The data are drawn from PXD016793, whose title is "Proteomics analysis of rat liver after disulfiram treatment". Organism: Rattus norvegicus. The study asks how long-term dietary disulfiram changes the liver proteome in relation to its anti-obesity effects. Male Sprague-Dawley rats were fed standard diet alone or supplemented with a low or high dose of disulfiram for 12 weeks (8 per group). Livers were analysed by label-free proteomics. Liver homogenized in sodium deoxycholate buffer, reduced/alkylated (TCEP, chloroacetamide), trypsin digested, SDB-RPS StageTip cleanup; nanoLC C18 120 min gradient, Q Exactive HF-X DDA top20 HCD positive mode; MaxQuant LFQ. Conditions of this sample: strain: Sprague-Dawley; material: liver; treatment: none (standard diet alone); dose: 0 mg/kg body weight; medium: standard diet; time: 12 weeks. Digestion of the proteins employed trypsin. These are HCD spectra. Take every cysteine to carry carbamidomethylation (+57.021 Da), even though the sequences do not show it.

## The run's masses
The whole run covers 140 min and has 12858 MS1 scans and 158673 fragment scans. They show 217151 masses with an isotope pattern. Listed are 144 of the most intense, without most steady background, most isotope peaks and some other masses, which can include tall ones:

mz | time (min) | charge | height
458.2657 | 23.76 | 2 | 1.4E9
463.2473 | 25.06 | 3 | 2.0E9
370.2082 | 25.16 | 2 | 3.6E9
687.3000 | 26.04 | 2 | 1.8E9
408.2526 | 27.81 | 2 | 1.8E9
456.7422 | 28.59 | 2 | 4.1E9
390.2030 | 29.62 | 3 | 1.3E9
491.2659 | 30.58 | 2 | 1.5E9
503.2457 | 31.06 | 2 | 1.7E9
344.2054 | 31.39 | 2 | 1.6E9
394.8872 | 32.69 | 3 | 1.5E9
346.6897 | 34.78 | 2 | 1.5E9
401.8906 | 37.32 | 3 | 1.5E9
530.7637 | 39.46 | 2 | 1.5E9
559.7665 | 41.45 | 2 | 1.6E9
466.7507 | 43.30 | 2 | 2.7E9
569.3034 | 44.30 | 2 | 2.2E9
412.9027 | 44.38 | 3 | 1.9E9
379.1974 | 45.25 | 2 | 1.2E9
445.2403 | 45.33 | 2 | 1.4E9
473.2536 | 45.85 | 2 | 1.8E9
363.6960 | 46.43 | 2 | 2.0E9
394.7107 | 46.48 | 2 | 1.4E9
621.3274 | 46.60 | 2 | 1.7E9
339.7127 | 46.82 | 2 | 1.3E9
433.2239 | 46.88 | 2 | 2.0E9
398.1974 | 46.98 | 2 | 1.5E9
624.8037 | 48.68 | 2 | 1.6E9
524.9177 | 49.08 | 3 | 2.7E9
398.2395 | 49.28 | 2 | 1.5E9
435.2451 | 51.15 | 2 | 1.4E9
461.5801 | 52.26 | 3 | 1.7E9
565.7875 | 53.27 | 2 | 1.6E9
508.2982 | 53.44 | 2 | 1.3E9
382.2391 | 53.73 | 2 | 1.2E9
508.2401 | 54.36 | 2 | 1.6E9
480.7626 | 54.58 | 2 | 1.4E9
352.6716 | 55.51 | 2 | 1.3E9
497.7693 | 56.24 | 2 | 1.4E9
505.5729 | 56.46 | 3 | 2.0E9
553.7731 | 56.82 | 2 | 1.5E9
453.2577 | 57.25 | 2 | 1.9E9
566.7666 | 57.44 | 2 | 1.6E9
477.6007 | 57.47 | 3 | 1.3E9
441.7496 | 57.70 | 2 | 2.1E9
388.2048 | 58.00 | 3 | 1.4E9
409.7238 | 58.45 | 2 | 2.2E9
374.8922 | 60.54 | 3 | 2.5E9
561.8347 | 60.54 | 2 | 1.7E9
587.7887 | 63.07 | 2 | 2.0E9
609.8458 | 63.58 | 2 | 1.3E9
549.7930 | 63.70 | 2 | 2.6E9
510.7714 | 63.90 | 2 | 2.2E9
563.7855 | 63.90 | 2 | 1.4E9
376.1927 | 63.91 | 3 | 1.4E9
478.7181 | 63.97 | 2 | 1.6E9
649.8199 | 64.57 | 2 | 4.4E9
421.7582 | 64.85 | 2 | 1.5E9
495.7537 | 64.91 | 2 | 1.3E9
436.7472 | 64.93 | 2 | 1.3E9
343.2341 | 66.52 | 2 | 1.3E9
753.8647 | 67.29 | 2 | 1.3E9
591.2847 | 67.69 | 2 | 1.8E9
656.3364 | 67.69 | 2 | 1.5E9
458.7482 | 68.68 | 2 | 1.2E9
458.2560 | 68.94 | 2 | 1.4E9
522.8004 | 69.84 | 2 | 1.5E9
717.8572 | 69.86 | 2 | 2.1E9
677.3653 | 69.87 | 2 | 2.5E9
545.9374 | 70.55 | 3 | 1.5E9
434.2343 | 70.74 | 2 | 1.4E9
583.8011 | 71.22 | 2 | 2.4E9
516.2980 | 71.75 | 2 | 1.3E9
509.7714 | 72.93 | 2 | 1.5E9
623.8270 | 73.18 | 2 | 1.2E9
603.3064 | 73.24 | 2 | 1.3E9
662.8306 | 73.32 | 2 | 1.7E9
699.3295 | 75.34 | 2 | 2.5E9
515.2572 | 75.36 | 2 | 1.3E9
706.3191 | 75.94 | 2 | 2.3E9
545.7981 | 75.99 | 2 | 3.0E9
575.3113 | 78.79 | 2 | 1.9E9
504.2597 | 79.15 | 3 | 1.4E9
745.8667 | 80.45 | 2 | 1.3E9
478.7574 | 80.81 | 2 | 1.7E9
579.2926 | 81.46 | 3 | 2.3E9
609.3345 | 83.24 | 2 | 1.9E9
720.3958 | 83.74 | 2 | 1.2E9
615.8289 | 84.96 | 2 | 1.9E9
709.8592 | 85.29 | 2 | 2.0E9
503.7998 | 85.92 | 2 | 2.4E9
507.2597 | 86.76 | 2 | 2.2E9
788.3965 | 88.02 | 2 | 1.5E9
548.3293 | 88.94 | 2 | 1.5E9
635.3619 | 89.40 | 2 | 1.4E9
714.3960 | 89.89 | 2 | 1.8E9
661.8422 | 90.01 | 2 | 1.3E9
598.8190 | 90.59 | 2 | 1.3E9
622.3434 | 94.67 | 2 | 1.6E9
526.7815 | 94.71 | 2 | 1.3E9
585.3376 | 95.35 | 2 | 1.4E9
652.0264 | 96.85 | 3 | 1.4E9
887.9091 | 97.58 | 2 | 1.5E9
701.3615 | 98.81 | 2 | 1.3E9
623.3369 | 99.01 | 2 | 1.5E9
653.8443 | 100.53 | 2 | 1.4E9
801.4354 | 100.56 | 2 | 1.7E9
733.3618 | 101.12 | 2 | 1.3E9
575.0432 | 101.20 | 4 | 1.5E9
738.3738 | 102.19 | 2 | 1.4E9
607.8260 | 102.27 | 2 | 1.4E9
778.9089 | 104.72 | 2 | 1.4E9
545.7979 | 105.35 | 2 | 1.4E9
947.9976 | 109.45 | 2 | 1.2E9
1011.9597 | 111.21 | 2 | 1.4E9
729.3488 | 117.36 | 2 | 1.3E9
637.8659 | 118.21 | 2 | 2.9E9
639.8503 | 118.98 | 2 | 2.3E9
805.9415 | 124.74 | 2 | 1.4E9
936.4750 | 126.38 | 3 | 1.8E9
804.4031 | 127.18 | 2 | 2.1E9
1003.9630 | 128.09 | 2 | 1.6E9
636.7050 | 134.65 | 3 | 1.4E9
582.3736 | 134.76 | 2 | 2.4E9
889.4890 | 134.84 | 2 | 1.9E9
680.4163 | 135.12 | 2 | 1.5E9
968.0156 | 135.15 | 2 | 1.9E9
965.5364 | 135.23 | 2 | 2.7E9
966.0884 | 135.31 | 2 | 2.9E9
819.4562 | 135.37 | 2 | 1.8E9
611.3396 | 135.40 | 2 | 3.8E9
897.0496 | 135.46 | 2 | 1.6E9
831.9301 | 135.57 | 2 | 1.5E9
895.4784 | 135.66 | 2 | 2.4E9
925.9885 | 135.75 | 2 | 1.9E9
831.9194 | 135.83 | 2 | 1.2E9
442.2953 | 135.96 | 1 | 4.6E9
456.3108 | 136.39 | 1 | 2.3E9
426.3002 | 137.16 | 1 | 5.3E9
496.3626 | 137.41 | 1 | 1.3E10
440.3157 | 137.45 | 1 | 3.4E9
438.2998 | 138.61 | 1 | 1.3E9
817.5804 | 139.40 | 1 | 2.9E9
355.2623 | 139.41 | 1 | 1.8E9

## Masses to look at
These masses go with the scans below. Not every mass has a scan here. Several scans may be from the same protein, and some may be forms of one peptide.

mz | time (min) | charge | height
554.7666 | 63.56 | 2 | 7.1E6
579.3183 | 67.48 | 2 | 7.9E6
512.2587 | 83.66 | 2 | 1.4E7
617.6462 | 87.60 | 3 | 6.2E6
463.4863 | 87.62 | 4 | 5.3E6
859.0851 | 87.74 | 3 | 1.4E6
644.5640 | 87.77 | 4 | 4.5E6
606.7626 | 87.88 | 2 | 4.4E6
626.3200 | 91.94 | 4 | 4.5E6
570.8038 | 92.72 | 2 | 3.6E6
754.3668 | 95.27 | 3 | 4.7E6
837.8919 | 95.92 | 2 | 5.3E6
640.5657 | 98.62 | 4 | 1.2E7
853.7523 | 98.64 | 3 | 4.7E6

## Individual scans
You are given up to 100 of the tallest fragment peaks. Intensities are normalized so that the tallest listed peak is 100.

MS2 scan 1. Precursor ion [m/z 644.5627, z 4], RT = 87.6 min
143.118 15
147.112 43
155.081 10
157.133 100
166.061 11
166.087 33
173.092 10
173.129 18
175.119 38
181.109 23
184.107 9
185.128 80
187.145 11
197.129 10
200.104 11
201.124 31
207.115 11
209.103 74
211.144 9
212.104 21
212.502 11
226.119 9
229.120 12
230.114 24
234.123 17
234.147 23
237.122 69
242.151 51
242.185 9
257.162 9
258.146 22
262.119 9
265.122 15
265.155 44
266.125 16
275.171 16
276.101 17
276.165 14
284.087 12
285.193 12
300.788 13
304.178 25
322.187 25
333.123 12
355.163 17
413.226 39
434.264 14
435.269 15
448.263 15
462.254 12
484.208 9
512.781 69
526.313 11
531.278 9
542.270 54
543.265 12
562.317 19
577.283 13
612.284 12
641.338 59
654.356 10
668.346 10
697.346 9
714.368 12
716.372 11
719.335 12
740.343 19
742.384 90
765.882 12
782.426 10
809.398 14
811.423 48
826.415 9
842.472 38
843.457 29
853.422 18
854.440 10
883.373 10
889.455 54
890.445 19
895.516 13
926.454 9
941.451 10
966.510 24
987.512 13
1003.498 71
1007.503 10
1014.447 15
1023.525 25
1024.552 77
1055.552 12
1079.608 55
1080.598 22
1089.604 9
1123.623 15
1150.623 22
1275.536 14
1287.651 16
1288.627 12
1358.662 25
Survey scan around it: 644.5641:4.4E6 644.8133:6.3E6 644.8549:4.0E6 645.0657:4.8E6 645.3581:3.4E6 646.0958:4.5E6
Sequence: LAGATYM[+15.9949]DIHQAGGGINFTVEHTR, 99%
Source protein: Probable imidazolonepropionase (Amdhd1, D4AAV1)
Fragment matches:
157.133: a2
175.119: y1
185.128: b2
200.104: internal-AGA
207.115: y3++
212.104: internal-GAT-H2O
230.114: internal-GAT
242.151: b3
276.165: y2
413.226: y3
542.270: y4
641.338: y5
742.384: y6
889.455: y7
926.454: y17++
1003.498: y8
1287.651: y12
Another precursor seems to contribute: HALIIYDDLSK [z=2] - y1 147.112, b2 209.103, y2 234.147, b3 322.187, b4 435.269, y4 462.254, y5 577.283, y6 740.343, y8 966.510

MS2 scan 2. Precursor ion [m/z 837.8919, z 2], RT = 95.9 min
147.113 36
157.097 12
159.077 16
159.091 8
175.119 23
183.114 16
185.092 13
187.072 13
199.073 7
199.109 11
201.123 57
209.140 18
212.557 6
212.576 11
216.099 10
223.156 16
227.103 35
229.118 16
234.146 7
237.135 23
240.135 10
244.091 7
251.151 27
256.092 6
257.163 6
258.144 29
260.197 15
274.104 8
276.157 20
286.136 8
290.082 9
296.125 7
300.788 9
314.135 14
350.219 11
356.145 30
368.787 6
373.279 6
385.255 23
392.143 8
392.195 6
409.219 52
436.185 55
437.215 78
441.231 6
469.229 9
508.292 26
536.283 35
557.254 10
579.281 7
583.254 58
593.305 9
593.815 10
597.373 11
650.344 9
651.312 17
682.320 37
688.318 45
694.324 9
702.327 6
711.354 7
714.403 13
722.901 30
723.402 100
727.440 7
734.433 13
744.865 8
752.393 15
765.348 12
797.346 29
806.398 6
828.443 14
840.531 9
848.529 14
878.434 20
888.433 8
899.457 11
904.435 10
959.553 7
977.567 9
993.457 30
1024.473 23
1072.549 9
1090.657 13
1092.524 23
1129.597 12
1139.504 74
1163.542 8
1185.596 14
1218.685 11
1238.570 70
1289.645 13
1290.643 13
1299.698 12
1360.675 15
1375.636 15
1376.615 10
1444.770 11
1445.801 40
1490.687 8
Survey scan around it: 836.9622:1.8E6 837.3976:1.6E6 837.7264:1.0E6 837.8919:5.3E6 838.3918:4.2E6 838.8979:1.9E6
Sequence: GELHVDNIDVFCEK, 99%
Source protein: Probable imidazolonepropionase (Amdhd1, D4AAV1)
Fragment matches:
147.113: y1
159.077: a2
187.072: b2
258.144: y2-H2O
276.157: y2
350.219: internal-LHV
409.219: a4
436.185: y3
437.215: b4
536.283: b5
583.254: y4
651.312: b6
682.320: y5
688.318: y11++
744.865: y12++
765.348: b7
797.346: y6
878.434: b8
993.457: b9
1024.473: y8
1092.524: b10
1139.504: y9
1238.570: y10
1375.636: y11

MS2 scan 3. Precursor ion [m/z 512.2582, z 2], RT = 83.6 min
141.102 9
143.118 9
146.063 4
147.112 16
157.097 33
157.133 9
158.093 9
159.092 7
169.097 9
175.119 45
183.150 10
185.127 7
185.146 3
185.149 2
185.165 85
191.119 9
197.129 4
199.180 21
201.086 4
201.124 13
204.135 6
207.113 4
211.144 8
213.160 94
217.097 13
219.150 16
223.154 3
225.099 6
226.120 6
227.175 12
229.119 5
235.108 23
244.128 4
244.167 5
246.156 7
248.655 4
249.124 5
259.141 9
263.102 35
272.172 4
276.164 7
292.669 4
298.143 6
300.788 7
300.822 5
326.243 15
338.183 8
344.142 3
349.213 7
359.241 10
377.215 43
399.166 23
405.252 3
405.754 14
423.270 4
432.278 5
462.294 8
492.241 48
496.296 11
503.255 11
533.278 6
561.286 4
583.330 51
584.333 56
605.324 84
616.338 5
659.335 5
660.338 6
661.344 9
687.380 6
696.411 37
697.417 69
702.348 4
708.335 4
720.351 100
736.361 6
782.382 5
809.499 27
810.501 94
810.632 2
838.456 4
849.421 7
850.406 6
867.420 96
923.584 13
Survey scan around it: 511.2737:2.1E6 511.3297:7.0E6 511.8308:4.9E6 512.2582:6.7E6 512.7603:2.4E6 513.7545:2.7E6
Sequence: GVFDLDTTR, 99%
Source protein: Probable imidazolonepropionase (Amdhd1, D4AAV1)
Fragment matches:
157.097: b2
158.093: y1-NH3
175.119: y1
259.141: y2-NH3
276.164: y2
344.142: internal-DLD
377.215: y3
492.241: y4
503.255: precursor-H2O++
605.324: y5
720.351: y6
867.420: y7
Another precursor seems to contribute: VLLLSHLAR [z=2] - b2 213.160, y2 246.156, b3 326.243, y3 359.241, y4 496.296, y5 583.330, y6 696.411, y7 809.499

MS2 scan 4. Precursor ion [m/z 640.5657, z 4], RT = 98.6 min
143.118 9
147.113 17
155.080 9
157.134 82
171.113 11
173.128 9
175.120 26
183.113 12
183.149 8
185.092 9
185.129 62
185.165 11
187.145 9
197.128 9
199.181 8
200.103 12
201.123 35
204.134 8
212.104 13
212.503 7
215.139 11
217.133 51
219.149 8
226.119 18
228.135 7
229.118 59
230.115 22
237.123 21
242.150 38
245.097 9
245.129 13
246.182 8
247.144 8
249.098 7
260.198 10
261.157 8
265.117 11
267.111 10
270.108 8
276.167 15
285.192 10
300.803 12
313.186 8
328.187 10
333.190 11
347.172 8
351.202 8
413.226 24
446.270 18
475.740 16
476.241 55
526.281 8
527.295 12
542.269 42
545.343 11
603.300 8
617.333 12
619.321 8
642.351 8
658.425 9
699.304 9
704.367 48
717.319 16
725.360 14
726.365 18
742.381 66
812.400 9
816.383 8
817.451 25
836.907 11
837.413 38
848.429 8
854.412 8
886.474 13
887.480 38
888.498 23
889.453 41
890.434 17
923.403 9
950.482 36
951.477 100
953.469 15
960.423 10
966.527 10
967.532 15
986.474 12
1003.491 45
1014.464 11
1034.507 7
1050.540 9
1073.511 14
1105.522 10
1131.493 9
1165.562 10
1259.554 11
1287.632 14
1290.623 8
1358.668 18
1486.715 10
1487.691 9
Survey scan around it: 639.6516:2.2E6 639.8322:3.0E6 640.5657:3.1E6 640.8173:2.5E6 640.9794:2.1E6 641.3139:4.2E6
Relative to scan 1, the neutral mass is about 15.99 Da lighter. The peaks in common include that scan's y1, y2, y3, y4, y6, y7, y8 and y12.
Sequence: LAGATYMDIHQAGGGINFTVEHTR, 99%
Source protein: Probable imidazolonepropionase (Amdhd1, D4AAV1)
Fragment matches:
157.134: a2
175.120: y1
185.129: b2
200.103: internal-AGA
212.104: internal-GAT-H2O
228.135: internal-GGI
230.115: internal-GAT
242.150: b3
276.167: y2
285.192: a4
313.186: b4
413.226: y3
542.269: y4
725.360: y6-NH3
742.381: y6
812.400: y15++
889.453: y7
986.474: y8-NH3
1003.491: y8
1073.511: b10
1287.632: y12
1358.668: y13
1486.715: y14

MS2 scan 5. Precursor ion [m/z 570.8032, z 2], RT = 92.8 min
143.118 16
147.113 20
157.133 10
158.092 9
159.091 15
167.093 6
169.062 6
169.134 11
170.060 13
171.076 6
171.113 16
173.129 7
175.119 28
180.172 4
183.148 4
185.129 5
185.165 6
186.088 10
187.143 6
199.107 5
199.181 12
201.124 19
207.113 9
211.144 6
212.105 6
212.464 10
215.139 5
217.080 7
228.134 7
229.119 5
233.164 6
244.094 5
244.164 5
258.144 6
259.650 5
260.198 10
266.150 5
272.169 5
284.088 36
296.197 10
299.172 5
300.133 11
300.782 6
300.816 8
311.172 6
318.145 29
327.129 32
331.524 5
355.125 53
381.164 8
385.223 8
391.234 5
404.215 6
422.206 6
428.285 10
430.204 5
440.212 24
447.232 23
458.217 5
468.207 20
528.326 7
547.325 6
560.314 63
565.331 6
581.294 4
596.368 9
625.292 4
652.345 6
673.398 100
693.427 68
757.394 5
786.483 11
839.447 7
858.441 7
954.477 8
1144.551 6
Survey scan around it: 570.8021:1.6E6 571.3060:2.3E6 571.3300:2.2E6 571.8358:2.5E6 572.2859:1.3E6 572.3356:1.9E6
Sequence: [-17.0265]-QGDAIIINASR, 99%
Source protein: Probable imidazolonepropionase (Amdhd1, D4AAV1)
Fragment matches:
158.092: y1-NH3
169.062: b2
175.119: y1
244.094: internal-GDA
284.088: b3
299.172: internal-INA
327.129: a4
355.125: b4
430.204: y4-NH3
440.212: a5
447.232: y4
468.207: b5
560.314: y5
581.294: b6
673.398: y6
786.483: y7

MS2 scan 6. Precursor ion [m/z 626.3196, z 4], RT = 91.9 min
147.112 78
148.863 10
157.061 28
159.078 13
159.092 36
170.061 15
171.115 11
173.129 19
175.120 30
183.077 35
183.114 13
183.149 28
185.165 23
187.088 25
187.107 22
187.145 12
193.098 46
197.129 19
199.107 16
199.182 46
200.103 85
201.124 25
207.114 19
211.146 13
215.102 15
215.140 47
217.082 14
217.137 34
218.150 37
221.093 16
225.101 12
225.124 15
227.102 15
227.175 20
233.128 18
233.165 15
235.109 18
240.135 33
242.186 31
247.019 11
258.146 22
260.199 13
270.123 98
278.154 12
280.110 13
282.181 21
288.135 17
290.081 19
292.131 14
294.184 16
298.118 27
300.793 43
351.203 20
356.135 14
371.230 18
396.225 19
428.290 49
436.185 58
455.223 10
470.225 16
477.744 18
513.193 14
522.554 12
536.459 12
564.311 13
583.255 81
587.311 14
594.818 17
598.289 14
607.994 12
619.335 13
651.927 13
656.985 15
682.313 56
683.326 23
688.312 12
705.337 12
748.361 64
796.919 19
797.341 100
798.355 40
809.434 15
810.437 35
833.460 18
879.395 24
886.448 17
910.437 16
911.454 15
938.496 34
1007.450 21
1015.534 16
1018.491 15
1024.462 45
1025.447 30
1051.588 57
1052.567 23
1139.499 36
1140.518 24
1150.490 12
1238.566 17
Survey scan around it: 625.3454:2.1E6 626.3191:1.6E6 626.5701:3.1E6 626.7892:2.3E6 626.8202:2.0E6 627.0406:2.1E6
Against scan 2, the neutral mass is about 827.48 Da heavier. Recurring here: scan 2's y3, y4, y5, y6, y8, y9, y10 and y11++.
Sequence: LKELSEKGELHVDNIDVFCEK, 99%
Source protein: Probable imidazolonepropionase (Amdhd1, D4AAV1)
Fragment matches:
147.112: y1
242.186: b2
258.146: y2-H2O
292.131: y4++
371.230: b3
436.185: y3
564.311: b10++
583.255: y4
682.313: y5
688.312: y11++
796.919: b14++
797.341: y6
910.437: y7
1007.450: y8-NH3
1024.462: y8
1139.499: y9
1238.566: y10

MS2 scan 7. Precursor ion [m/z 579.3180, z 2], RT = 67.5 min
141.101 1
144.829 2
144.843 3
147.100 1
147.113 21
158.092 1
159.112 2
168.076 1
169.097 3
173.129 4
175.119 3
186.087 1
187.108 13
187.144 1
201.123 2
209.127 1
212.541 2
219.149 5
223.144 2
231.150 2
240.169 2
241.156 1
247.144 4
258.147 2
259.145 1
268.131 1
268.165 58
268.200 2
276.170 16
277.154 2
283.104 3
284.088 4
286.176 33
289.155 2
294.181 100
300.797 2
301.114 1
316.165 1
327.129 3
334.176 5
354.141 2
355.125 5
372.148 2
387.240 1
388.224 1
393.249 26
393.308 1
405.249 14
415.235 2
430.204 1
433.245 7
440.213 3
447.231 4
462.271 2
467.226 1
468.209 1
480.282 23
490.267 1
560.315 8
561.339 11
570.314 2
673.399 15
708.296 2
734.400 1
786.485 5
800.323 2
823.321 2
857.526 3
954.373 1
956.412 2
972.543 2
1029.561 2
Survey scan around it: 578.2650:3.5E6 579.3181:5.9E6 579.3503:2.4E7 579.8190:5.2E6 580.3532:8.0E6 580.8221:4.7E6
Compared with scan 5, the neutral mass is about 17.03 Da heavier. Shared peaks include that scan's y1, y4, y5, y6 and y7. Moved by the same mass: that scan's b2 to 186.087, b3 to 301.114, b4 to 372.148.
Sequence: QGDAIIINASR, 90%
Source protein: Probable imidazolonepropionase (Amdhd1, D4AAV1)
Fragment matches:
158.092: a2
168.076: b2-H2O
175.119: y1
186.087: b2
283.104: b3-H2O
284.088: b3-NH3
301.114: b3
316.165: y3-NH3
354.141: b4-H2O
355.125: b4-NH3
372.148: b4
430.204: y4-NH3
447.231: y4
467.226: b5-H2O
468.209: b5-NH3
560.315: y5
570.314: precursor-H2O++
673.399: y6
786.485: y7
857.526: y8
972.543: y9
1029.561: y10

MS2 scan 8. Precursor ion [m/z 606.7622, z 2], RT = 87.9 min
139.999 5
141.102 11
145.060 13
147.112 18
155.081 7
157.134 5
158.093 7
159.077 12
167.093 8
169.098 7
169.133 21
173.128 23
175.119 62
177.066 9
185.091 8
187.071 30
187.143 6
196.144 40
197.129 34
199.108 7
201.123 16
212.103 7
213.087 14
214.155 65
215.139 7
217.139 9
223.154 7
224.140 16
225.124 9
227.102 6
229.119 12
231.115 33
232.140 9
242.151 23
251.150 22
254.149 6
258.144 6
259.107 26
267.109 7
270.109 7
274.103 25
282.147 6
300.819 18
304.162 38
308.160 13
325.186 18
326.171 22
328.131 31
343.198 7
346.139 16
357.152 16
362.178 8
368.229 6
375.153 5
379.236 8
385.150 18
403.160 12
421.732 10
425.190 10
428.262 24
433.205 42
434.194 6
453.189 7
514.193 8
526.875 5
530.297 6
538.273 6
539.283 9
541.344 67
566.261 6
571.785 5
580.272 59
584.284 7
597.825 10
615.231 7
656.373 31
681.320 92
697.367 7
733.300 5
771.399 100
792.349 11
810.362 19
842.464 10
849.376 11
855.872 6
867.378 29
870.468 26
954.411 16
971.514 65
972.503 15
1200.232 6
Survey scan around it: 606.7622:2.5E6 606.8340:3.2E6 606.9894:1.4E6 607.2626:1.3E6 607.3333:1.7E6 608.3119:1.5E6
Sequence: [-17.0265]-QFSGETFEER, 99%
Source protein: Probable imidazolonepropionase (Amdhd1, D4AAV1)
Fragment matches:
158.093: y1-NH3
175.119: y1
231.115: a2
259.107: b2
274.103: internal-SGE
304.162: y2
328.131: b3-H2O
346.139: b3
375.153: internal-SGET
385.150: b4-H2O
403.160: b4
425.190: y7-H2O++
433.205: y3
434.194: y7++
514.193: b5-H2O
580.272: y4
681.320: y5
792.349: y6-H2O
810.362: y6
849.376: y7-H2O
867.378: y7
954.411: y8

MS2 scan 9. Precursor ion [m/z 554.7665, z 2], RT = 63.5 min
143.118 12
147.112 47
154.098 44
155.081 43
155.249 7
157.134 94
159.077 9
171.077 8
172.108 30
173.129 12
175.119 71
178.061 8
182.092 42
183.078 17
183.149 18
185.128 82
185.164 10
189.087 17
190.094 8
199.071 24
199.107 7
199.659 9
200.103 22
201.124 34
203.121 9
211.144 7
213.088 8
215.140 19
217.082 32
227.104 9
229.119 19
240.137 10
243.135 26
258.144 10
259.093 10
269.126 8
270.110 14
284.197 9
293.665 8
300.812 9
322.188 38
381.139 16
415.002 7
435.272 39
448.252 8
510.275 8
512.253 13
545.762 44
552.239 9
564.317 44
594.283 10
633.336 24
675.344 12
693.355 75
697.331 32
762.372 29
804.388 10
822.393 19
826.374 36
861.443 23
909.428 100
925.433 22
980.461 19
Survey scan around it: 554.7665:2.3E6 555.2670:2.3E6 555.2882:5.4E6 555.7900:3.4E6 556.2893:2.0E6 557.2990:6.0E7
Sequence: QASEEELFR, 99%
Source protein: Probable imidazolonepropionase (Amdhd1, D4AAV1)
Fragment matches:
172.108: a2
175.119: y1
182.092: b2-H2O
183.078: b2-NH3
200.103: b2
269.126: b3-H2O
270.110: b3-NH3
322.188: y2
435.272: y3
545.762: precursor-H2O++
564.317: y4
675.344: y5-H2O
693.355: y5
804.388: y6-H2O
822.393: y6
909.428: y7
980.461: y8

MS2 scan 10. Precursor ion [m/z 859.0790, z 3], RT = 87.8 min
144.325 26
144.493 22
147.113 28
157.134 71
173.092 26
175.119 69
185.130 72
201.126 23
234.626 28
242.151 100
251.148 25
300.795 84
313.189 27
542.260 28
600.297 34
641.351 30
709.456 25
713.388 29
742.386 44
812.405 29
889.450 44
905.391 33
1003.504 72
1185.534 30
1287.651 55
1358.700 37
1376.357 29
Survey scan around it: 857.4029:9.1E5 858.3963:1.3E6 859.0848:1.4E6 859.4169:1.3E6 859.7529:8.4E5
Same neutral mass as scan 1, in a different charge state and at about the same time. Shared peaks include scan 1's b3, y1, y4, y5, y6, y7, y8 and y12.
Sequence: LAGATYM[+15.9949]DIHQAGGGINFTVEHTR, 90%
Source protein: Probable imidazolonepropionase (Amdhd1, D4AAV1)
Fragment matches:
157.134: a2
173.092: internal-AT
175.119: y1
185.130: b2
201.126: internal-TV
242.151: b3
313.189: b4
542.260: y4
641.351: y5
742.386: y6
812.405: y15++
889.450: y7
1003.504: y8
1287.651: y12
1358.700: y13

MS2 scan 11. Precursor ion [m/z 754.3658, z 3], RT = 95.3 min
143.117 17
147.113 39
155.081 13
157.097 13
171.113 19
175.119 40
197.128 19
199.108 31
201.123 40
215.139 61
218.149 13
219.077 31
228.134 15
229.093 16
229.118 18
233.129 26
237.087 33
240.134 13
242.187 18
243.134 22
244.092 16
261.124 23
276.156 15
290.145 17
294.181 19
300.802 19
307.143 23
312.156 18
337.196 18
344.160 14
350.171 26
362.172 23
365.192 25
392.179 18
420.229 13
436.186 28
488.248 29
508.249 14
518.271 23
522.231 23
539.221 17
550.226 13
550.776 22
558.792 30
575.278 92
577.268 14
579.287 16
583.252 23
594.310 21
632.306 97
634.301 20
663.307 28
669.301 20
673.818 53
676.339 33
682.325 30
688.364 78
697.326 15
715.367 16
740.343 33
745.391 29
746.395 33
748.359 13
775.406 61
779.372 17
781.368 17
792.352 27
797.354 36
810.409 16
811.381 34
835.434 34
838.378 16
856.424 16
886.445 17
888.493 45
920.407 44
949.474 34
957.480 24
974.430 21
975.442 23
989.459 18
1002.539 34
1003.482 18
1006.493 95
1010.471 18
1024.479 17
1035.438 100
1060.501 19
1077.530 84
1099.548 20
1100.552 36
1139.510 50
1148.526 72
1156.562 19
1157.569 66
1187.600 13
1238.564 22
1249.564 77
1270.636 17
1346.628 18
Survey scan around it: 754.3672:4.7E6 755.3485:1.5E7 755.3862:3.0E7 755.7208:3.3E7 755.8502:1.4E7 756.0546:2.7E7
Against scan 6, this peptide measures about 241.17 Da lighter. Recurring here: scan 6's y1, y3, y4, y5, y6, y8, y9 and y10. Moved by the same mass, divided by the ion's charge: that scan's b14++ to 676.339 (b12++ here).
Sequence: ELSEKGELHVDNIDVFCEK, 99%
Source protein: Probable imidazolonepropionase (Amdhd1, D4AAV1)
Fragment matches:
147.113: y1
215.139: a2
243.134: b2
276.156: y2
312.156: b3-H2O
436.186: y3
583.252: y4
676.339: b12++
682.325: y5
748.359: precursor-H2O+++
781.368: b14-H2O++
797.354: y6
886.445: b8
1006.493: b9-NH3
1024.479: y8
1139.510: y9
1238.564: y10
Another precursor seems to contribute: YPTIDQELMEDR [z=2] - y1 175.119, b2 261.124, y2 290.145, b3 362.172, y4 550.226, y6 792.352, y8 1035.438, y9 1148.526, y11 1346.628

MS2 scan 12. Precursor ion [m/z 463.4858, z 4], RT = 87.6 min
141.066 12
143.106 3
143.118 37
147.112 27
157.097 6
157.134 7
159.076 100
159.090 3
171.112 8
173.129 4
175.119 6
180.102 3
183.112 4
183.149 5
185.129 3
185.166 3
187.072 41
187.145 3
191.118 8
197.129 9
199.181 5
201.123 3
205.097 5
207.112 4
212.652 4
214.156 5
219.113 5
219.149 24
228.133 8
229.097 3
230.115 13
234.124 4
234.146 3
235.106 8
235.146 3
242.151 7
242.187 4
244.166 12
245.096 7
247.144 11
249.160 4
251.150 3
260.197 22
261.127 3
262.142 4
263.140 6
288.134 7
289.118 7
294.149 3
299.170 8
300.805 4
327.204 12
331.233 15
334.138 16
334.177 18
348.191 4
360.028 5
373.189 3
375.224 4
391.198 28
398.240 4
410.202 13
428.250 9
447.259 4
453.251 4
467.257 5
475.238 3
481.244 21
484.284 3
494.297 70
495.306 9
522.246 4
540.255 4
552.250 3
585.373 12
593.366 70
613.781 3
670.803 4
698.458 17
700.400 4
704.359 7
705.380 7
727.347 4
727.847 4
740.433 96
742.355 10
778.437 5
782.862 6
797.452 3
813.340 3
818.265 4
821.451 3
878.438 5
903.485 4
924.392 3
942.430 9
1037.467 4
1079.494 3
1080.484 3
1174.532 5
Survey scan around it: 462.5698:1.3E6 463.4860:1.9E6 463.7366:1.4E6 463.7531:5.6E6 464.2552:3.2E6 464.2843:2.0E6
Sequence: VGLQINFHGDELHPM[+15.9949]K, 99%
Source protein: Probable imidazolonepropionase (Amdhd1, D4AAV1)
Fragment matches:
147.112: y1
157.097: b2
242.187: a3
294.149: y2
327.204: y3-CH4SO
373.189: y3-H2O
391.198: y3
398.240: b4
494.297: b5-NH3
540.255: y9++
613.781: y10++
670.803: y11++
727.347: y12++
727.847: y12++ isotope
782.862: y13-NH3++
878.438: y8-CH4SO
942.430: y8
1079.494: y9

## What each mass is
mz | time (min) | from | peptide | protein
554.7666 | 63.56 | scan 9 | QASEEELFR | Amdhd1
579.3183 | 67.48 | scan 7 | QGDAIIINASR | Amdhd1
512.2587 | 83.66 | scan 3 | GVFDLDTTR | Amdhd1
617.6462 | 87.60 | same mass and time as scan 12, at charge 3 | VGLQINFHGDELHPM[+15.9949]K | Amdhd1
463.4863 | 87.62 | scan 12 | VGLQINFHGDELHPM[+15.9949]K | Amdhd1
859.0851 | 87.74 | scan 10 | LAGATYM[+15.9949]DIHQAGGGINFTVEHTR | Amdhd1
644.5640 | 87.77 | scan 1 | LAGATYM[+15.9949]DIHQAGGGINFTVEHTR | Amdhd1
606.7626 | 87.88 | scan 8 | [-17.0265]-QFSGETFEER | Amdhd1
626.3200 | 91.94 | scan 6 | LKELSEKGELHVDNIDVFCEK | Amdhd1
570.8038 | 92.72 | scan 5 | [-17.0265]-QGDAIIINASR | Amdhd1
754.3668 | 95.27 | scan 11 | ELSEKGELHVDNIDVFCEK | Amdhd1
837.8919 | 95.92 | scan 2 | GELHVDNIDVFCEK | Amdhd1
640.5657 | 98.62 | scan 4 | LAGATYMDIHQAGGGINFTVEHTR | Amdhd1
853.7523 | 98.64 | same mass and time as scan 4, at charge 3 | LAGATYMDIHQAGGGINFTVEHTR | Amdhd1

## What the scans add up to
- Scans 1, 2, 3, 4, 5, 6, 7, 8, 9, 10, 11 and 12: 9 peptides of Probable imidazolonepropionase (Amdhd1, D4AAV1). These scans cover residues 147-156, 189-221, 300-329, 338-353 and 473-483 of its 511 residues.